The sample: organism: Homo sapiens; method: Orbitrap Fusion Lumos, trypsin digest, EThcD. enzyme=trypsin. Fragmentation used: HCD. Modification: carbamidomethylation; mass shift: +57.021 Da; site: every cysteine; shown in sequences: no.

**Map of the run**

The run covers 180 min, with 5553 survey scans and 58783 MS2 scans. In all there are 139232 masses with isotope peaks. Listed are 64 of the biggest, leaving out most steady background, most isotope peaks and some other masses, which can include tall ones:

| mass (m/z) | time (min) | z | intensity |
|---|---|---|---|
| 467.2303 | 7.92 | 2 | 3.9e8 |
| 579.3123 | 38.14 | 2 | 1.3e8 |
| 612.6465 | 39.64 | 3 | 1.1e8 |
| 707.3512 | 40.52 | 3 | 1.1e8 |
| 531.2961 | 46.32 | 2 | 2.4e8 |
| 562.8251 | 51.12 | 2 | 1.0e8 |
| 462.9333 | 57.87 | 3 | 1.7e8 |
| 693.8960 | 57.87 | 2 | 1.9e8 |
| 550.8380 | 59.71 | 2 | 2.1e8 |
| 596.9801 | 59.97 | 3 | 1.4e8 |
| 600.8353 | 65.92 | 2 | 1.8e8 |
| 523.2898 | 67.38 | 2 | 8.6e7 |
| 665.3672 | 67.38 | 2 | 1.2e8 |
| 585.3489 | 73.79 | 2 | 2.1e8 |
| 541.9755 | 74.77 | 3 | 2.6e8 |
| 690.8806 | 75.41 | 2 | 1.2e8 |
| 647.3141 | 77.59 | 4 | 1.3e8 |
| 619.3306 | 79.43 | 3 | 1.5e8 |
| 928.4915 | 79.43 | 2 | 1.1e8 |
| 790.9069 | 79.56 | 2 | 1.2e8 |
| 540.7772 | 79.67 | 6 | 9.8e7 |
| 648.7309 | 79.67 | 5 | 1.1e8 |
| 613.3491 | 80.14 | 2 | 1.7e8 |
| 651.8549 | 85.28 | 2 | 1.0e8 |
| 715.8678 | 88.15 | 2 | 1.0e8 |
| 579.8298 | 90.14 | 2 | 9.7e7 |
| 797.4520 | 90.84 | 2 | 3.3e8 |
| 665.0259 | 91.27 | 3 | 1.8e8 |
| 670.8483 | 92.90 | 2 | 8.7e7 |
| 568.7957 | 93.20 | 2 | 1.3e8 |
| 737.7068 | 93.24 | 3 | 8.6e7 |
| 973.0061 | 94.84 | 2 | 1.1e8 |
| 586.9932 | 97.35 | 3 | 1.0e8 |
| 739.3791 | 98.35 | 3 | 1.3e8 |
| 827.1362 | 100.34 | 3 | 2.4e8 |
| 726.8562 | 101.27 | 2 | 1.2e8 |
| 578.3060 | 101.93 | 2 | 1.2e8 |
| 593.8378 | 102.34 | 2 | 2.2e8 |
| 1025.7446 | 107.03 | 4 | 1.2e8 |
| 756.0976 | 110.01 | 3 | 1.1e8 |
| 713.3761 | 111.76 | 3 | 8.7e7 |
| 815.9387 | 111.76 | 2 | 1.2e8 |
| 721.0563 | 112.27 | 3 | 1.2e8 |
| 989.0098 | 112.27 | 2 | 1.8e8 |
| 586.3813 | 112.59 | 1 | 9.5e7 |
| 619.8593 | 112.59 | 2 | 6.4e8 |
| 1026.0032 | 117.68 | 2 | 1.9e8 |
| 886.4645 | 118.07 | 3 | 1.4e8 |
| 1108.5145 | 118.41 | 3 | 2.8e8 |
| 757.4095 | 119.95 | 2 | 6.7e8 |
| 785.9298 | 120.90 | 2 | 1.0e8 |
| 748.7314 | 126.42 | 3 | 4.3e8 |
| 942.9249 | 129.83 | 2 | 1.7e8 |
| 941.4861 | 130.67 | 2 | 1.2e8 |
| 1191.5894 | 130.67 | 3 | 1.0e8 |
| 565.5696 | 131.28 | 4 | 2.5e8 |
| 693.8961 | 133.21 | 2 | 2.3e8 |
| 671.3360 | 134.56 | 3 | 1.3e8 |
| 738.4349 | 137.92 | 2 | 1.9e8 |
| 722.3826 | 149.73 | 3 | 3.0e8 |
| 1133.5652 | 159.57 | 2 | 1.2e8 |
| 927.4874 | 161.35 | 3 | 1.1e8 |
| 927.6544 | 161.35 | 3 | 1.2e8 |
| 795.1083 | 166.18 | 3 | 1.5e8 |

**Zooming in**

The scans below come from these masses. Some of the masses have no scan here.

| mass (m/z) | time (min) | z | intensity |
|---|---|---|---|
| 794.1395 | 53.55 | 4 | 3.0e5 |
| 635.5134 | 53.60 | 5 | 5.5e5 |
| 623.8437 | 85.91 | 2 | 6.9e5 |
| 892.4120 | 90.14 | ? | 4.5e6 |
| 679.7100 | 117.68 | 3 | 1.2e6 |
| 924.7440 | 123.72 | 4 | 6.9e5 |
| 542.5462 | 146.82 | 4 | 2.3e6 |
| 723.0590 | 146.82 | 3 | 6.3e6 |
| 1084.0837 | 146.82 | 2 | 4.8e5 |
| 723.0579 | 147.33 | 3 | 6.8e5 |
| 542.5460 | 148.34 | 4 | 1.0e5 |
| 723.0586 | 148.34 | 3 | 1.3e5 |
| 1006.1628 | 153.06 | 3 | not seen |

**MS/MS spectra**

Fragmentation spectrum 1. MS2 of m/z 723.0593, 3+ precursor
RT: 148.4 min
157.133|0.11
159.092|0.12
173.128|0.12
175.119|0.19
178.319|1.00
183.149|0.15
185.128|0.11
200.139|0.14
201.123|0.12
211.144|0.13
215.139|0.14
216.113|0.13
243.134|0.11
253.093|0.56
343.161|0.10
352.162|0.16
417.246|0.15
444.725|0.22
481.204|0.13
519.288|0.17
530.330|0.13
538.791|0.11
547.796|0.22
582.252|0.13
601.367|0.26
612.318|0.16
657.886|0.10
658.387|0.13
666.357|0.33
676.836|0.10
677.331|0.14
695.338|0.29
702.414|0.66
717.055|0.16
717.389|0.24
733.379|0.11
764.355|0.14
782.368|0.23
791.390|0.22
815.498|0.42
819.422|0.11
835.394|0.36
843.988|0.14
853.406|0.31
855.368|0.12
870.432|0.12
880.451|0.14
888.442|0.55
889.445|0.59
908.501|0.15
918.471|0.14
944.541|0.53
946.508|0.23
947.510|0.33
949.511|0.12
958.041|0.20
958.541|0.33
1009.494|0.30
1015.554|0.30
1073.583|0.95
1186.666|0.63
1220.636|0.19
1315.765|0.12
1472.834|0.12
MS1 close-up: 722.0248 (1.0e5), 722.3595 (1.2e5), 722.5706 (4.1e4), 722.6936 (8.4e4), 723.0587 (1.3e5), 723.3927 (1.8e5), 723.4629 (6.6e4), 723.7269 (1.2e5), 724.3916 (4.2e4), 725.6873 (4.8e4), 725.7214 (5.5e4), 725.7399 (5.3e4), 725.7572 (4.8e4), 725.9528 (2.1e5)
Peak annotations: [(175.12, "y1"), (417.25, "y3"), (530.33, "y4"), (601.37, "y5"), (702.41, "y6"), (815.50, "y7"), (944.54, "y8"), (1073.58, "y9"), (1186.67, "y10"), (657.89, "y11(2+)"), (1472.83, "y13"), (843.99, "y15(2+)"), (908.50, "y16(2+)"), (958.04, "y17(2+)"), (1015.55, "y18(2+)"), (253.09, "b2"), (352.16, "b3"), (481.20, "b4"), (582.25, "b5"), (695.34, "b6"), (782.37, "b7"), (853.41, "b8"), (547.80, "b10(2+)"), (612.32, "b11(2+)"), (676.84, "b12(2+)"), (733.38, "b13(2+)"), (819.42, "b15(2+)"), (677.33, "b6-H2O"), (764.36, "b7-H2O"), (835.39, "b8-H2O"), (538.79, "b10-H2O(2+)"), (717.06, "parent-H2O(3+)"), (717.39, "parent-NH3(3+)"), (157.13, "AL-CO internal"), (173.13, "LS-CO internal"), (185.13, "AL internal"), (200.14, "AK internal"), (201.12, "LS internal"), (215.14, "TL internal"), (243.13, "LE internal"), (658.39, "y11(2+) isotope"), (958.54, "y17(2+) isotope")]
Possible peptides:
* HDVETLSAKLEELTALLER, secure

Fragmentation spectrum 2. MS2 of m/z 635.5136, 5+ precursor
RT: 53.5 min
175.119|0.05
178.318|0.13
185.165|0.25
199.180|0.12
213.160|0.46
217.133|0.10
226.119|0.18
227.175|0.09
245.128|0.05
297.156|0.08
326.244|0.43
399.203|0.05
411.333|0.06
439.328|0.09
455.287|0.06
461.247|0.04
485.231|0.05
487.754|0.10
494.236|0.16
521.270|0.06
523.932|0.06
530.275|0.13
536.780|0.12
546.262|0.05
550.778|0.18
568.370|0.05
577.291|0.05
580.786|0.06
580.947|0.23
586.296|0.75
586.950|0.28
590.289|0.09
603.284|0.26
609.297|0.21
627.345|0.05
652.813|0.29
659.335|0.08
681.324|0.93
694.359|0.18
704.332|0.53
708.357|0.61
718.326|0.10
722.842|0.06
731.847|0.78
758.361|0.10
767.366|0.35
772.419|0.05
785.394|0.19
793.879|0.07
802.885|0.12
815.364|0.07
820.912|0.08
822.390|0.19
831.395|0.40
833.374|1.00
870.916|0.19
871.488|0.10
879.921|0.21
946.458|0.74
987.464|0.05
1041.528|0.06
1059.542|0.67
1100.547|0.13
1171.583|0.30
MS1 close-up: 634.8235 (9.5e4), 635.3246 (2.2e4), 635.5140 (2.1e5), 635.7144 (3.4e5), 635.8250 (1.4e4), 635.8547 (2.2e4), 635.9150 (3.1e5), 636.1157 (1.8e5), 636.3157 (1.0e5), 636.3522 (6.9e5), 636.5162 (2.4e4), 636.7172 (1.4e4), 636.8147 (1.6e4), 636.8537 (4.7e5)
Peak annotations: [(175.12, "y1"), (461.25, "y5"), (590.29, "y6"), (487.75, "y9(2+)"), (580.79, "y11(2+)"), (609.30, "y12(2+)"), (652.81, "y13(2+)"), (681.32, "y14(2+)"), (731.85, "y15(2+)"), (767.37, "y16(2+)"), (802.89, "y17(2+)"), (831.40, "y18(2+)"), (879.92, "y19(2+)"), (586.95, "y19(3+)"), (718.33, "b6"), (987.46, "b9"), (494.24, "b9(2+)"), (1100.55, "b10"), (550.78, "b10(2+)"), (1171.58, "b11"), (586.30, "b11(2+)"), (708.36, "b13(2+)"), (785.39, "b15(2+)"), (523.93, "b15(3+)"), (820.91, "b16(2+)"), (722.84, "y15-H2O(2+)"), (758.36, "y16-H2O(2+)"), (793.88, "y17-H2O(2+)"), (822.39, "y18-H2O(2+)"), (870.92, "y19-H2O(2+)"), (485.23, "b9-H2O(2+)"), (577.29, "b11-H2O(2+)"), (217.13, "PF-CO internal"), (226.12, "PGA internal"), (245.13, "PF internal"), (297.16, "PGAA internal"), (399.20, "PFPG internal")]
Possible peptides:
* VETHNHPTAIAPFPGAATGSGGEIRDEGATGR, secure
Probably co-isolated: VLLIETGQQDR/2 at m/z 636.35, with b2 213.16, b3 326.24, b4 439.33, y4 546.26, b5 568.37, y5 603.28, y6 704.33, y7 833.37, y8 946.46, y9 1059.54

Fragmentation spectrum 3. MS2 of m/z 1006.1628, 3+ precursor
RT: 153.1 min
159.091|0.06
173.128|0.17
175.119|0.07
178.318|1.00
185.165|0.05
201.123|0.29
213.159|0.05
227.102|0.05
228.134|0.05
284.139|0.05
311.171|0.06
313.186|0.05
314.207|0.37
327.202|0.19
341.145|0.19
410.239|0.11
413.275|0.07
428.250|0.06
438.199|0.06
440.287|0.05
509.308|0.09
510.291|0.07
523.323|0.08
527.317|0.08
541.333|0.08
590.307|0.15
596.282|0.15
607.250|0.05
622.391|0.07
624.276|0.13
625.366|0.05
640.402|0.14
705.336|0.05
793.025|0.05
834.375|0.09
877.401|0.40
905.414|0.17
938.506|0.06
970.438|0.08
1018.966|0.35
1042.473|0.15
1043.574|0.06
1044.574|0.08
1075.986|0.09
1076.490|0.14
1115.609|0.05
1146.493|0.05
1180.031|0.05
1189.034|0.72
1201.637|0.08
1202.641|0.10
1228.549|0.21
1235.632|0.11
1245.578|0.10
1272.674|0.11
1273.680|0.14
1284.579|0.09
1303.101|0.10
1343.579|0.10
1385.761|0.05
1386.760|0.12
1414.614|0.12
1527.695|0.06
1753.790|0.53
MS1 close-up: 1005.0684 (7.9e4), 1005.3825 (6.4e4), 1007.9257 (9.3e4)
Peak annotations: [(175.12, "y1"), (590.31, "y5"), (705.34, "y6"), (834.38, "y7"), (905.41, "y8"), (1042.47, "y9"), (1228.55, "y10"), (1343.58, "y11"), (1414.61, "y12"), (1527.70, "y13"), (1753.79, "y15"), (877.40, "y15(2+)"), (970.44, "y16(2+)"), (1018.97, "y17(2+)"), (1075.99, "y18(2+)"), (1189.03, "y20(2+)"), (1245.58, "y21(2+)"), (201.12, "b2"), (314.21, "b3"), (413.28, "b4"), (527.32, "b5"), (640.40, "b6"), (1180.03, "y20-H2O(2+)"), (509.31, "b5-H2O"), (510.29, "b5-NH3"), (622.39, "b6-H2O"), (173.13, "a2"), (185.17, "VL-CO internal"), (213.16, "VL internal"), (227.10, "PE internal"), (228.13, "NL internal"), (284.14, "PW internal"), (327.20, "LVN internal"), (341.15, "PEN internal"), (438.20, "PENP internal"), (440.29, "LVNL internal"), (624.28, "PENPW internal"), (159.09, "imm. W"), (1076.49, "y18(2+) isotope")]
Possible peptides:
* TVLVNLPENPWPELADWHAEDCAALR, secure

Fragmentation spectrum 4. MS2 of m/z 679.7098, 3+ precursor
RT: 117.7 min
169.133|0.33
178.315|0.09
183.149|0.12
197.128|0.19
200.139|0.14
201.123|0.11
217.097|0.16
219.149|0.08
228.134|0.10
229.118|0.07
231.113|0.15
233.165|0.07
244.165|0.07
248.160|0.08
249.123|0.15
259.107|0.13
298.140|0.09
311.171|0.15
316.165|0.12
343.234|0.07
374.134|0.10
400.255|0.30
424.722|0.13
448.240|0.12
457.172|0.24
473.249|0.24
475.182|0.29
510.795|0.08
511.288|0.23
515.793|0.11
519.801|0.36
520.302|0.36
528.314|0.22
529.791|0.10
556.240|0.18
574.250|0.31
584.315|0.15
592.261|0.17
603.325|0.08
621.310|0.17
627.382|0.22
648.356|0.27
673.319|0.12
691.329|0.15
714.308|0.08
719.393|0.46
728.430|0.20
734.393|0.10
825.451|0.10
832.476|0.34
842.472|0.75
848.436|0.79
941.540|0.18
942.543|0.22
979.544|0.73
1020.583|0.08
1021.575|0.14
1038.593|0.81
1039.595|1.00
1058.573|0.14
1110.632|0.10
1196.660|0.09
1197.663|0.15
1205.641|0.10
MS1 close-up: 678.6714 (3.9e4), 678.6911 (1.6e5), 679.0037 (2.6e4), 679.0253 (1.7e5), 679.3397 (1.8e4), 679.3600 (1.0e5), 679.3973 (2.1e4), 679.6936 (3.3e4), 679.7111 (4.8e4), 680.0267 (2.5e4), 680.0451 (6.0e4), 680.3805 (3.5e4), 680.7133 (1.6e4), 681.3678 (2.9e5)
Peak annotations: [(248.16, "y2"), (448.24, "y4"), (648.36, "y6"), (719.39, "y7"), (832.48, "y8"), (979.54, "y9"), (228.13, "b2"), (621.31, "b6"), (734.39, "b7"), (848.44, "b8"), (424.72, "b8(2+)"), (473.25, "b9(2+)"), (1058.57, "b10"), (529.79, "b10(2+)"), (1205.64, "b11"), (603.33, "b11(2+)"), (316.17, "y6-NH3(2+)"), (200.14, "a2")]
Possible peptides:
* NIGQHALNPLFIASLAETK, uncertain
* NIGQHALNPLFIASIAETK, uncertain
The I/L forms fit the peaks equally well.
Probably co-isolated: EFDTVVFSAPVNTVQGPVK/3 at m/z 678.69, with y3 343.23, y4 400.26, y5 528.31, b5 592.26, y6 627.38, b6 691.33, y7 728.43, y8 842.47, y9 941.54, y10 1038.59, y12 1196.66

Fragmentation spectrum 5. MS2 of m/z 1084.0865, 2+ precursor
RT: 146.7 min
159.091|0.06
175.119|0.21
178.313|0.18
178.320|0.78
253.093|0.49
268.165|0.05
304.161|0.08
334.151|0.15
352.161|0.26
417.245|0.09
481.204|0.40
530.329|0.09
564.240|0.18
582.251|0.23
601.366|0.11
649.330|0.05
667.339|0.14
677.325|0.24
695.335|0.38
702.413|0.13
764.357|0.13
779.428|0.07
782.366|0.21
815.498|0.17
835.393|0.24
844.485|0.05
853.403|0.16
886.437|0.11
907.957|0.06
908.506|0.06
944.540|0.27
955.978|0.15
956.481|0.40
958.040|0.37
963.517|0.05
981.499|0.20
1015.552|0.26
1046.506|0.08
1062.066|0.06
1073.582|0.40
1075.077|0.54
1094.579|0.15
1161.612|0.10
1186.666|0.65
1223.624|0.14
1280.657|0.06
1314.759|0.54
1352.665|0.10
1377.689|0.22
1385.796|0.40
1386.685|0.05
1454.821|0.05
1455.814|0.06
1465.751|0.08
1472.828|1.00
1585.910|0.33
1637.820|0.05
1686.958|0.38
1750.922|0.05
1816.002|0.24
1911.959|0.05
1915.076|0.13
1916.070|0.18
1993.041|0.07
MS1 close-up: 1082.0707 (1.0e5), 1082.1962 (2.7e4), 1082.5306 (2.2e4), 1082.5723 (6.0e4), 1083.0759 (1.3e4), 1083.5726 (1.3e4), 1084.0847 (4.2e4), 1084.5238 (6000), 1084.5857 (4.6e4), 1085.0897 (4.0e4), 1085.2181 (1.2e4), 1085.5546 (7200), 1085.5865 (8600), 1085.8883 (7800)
Same neutral mass as scan 1, in a different charge state, but 2 min earlier. Shared peaks include that scan's y7, y8, y9, y10, y13, y16(2+), y17(2+) and y18(2+).
Peak annotations: [(175.12, "y1"), (304.16, "y2"), (417.25, "y3"), (530.33, "y4"), (601.37, "y5"), (702.41, "y6"), (815.50, "y7"), (944.54, "y8"), (1073.58, "y9"), (1186.67, "y10"), (1314.76, "y11"), (1385.80, "y12"), (1472.83, "y13"), (1585.91, "y14"), (1686.96, "y15"), (1816.00, "y16"), (908.51, "y16(2+)"), (1915.08, "y17"), (958.04, "y17(2+)"), (1015.55, "y18(2+)"), (253.09, "b2"), (352.16, "b3"), (481.20, "b4"), (582.25, "b5"), (695.34, "b6"), (782.37, "b7"), (853.40, "b8"), (981.50, "b9"), (1094.58, "b10"), (1223.62, "b11"), (1352.67, "b12"), (1465.75, "b13"), (1750.92, "b16"), (1993.04, "b18"), (1454.82, "y13-H2O"), (1455.81, "y13-NH3"), (334.15, "b3-H2O"), (564.24, "b5-H2O"), (677.33, "b6-H2O"), (764.36, "b7-H2O"), (835.39, "b8-H2O"), (667.34, "a6"), (1075.08, "parent-H2O(2+)"), (1916.07, "y17 isotope")]
Possible peptides:
* HDVETLSAKLEELTALLER, secure

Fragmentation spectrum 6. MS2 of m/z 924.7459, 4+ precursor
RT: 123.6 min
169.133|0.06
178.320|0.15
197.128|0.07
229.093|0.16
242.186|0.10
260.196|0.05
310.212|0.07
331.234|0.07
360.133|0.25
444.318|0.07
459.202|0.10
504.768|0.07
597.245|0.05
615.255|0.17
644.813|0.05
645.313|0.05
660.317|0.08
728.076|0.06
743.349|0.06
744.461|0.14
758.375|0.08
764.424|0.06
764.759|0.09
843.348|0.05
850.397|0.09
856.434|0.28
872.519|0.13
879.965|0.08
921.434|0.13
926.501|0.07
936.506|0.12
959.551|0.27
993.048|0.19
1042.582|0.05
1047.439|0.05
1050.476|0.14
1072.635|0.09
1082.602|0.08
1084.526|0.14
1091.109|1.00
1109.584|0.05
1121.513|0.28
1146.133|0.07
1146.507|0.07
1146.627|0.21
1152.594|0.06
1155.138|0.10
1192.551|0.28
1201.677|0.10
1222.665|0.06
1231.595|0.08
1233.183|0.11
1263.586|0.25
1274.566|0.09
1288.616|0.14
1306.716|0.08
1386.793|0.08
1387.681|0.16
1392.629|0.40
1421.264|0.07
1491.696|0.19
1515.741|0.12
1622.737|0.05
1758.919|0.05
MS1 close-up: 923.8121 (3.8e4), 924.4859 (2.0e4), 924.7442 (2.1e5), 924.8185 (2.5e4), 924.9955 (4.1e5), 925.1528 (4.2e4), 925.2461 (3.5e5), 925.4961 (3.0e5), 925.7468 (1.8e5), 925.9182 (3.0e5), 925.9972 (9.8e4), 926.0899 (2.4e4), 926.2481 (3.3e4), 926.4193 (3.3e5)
Peak annotations: [(260.20, "y2"), (331.23, "y3"), (444.32, "y4"), (744.46, "y8"), (872.52, "y10"), (959.55, "y11"), (1072.64, "y12"), (1201.68, "y13"), (1386.79, "y15"), (1758.92, "y18"), (879.97, "y18(2+)"), (936.51, "y19(2+)"), (993.05, "y20(2+)"), (1042.58, "y21(2+)"), (1091.11, "y22(2+)"), (1155.14, "y23(2+)"), (1233.18, "y25(2+)"), (1306.72, "y26(2+)"), (242.19, "b2"), (856.43, "b8"), (1084.53, "b10"), (1231.60, "b11"), (1288.62, "b12"), (644.81, "b12(2+)"), (1387.68, "b13"), (1515.74, "b14"), (758.38, "b14(2+)"), (1082.60, "y22-NH3(2+)"), (1146.13, "y23-H2O(2+)"), (1146.63, "y23-NH3(2+)"), (169.13, "PV-CO internal"), (197.13, "PV internal"), (310.21, "PVL internal"), (615.26, "PGCATQ internal"), (660.32, "PMFGVQ internal"), (645.31, "b12(2+) isotope")]
Possible peptides:
* IKPGCATQPMFGVQPVLLDEQGKELSGAGSGVLAIK, uncertain
* IKPGCATQPMFGVQPVLLDEQGKEISGAGSGVLAIK, uncertain
The I/L forms fit the peaks equally well.

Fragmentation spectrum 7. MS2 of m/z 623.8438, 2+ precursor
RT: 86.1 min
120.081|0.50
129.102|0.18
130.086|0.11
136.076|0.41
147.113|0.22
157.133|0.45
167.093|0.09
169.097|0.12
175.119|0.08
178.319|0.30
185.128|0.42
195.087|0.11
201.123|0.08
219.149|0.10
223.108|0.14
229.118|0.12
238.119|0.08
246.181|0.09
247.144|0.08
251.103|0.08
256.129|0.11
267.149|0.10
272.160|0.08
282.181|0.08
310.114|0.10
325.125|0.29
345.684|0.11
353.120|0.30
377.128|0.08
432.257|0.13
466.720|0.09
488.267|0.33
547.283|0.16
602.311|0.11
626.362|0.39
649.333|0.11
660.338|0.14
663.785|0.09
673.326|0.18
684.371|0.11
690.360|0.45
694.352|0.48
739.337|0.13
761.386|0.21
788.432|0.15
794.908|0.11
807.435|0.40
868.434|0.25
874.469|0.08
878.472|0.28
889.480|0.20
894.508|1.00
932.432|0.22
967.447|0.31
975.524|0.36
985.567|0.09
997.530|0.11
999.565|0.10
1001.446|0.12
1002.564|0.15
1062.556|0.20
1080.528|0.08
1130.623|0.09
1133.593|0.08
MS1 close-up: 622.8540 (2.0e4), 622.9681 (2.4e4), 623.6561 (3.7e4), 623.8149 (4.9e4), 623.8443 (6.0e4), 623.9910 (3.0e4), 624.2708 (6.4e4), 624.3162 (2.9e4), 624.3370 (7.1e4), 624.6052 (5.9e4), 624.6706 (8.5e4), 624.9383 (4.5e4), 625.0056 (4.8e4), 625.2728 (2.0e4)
Peak annotations: [(175.12, "y1"), (432.26, "y4"), (547.28, "y5"), (694.35, "y6"), (807.44, "y7"), (878.47, "y8"), (975.52, "y9"), (488.27, "y9(2+)"), (1062.56, "y10"), (1133.59, "y11"), (185.13, "b2"), (272.16, "b3"), (157.13, "a2"), (238.12, "ASP-H2O internal"), (256.13, "ASP internal"), (282.18, "PAL internal"), (120.08, "imm. F")]
Possible peptides:
* LASPALFDVASR, secure

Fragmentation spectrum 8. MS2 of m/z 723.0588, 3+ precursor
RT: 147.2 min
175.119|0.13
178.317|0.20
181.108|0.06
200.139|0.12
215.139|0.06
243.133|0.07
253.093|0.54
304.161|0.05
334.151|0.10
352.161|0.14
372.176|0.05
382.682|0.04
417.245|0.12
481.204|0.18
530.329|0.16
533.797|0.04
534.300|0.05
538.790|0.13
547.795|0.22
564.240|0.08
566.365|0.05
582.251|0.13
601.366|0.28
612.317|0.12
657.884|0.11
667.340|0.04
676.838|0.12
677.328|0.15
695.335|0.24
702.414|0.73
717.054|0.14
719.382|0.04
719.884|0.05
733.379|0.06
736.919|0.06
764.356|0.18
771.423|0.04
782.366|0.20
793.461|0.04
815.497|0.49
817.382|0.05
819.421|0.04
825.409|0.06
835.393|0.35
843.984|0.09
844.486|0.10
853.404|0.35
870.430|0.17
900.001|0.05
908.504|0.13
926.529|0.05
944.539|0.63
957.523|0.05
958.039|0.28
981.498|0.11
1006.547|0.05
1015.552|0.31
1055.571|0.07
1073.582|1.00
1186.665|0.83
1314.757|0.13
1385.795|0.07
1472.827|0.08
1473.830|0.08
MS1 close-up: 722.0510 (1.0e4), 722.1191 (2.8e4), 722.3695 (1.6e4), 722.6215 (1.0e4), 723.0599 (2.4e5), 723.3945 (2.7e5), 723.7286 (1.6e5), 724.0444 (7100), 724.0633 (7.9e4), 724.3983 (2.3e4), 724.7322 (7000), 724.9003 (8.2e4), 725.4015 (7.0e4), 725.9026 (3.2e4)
Same precursor as scan 1. Recurring here: scan 1's y9, y10, y11(2+), y13, y15(2+), y16(2+), y17(2+) and y18(2+).
Peak annotations: [(175.12, "y1"), (304.16, "y2"), (417.25, "y3"), (530.33, "y4"), (601.37, "y5"), (702.41, "y6"), (815.50, "y7"), (944.54, "y8"), (1073.58, "y9"), (1186.67, "y10"), (1314.76, "y11"), (657.88, "y11(2+)"), (1385.80, "y12"), (1472.83, "y13"), (736.92, "y13(2+)"), (793.46, "y14(2+)"), (843.98, "y15(2+)"), (908.50, "y16(2+)"), (958.04, "y17(2+)"), (1015.55, "y18(2+)"), (253.09, "b2"), (352.16, "b3"), (481.20, "b4"), (582.25, "b5"), (695.34, "b6"), (782.37, "b7"), (853.40, "b8"), (981.50, "b9"), (547.80, "b10(2+)"), (612.32, "b11(2+)"), (676.84, "b12(2+)"), (733.38, "b13(2+)"), (819.42, "b15(2+)"), (926.53, "y8-H2O"), (1055.57, "y9-H2O"), (1006.55, "y18-H2O(2+)"), (334.15, "b3-H2O"), (564.24, "b5-H2O"), (677.33, "b6-H2O"), (764.36, "b7-H2O"), (382.68, "b7-H2O(2+)"), (835.39, "b8-H2O"), (538.79, "b10-H2O(2+)"), (667.34, "a6"), (825.41, "a8"), (717.05, "parent-H2O(3+)"), (200.14, "AK internal"), (215.14, "TL internal"), (243.13, "LE internal"), (372.18, "LEE internal"), (844.49, "y15(2+) isotope"), (1473.83, "y13 isotope")]
Possible peptides:
* HDVETLSAKLEELTALLER, secure

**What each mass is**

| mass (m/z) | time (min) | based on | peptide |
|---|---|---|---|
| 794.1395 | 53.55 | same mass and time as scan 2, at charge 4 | VETHNHPTAIAPFPGAATGSGGEIRDEGATGR |
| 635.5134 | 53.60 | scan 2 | VETHNHPTAIAPFPGAATGSGGEIRDEGATGR |
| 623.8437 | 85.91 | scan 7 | LASPALFDVASR |
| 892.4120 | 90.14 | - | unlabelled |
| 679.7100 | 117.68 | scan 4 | NIGQHALNPLFIASLAETK (I or L uncertain) |
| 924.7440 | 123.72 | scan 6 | IKPGCATQPMFGVQPVLLDEQGKELSGAGSGVLAIK (I or L uncertain) |
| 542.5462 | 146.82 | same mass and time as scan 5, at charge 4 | HDVETLSAKLEELTALLER |
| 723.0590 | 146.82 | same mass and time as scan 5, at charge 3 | HDVETLSAKLEELTALLER |
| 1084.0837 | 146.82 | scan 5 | HDVETLSAKLEELTALLER |
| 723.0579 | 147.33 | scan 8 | HDVETLSAKLEELTALLER |
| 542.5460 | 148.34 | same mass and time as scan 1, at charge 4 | HDVETLSAKLEELTALLER |
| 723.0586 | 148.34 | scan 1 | HDVETLSAKLEELTALLER |
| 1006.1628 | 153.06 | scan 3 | TVLVNLPENPWPELADWHAEDCAALR |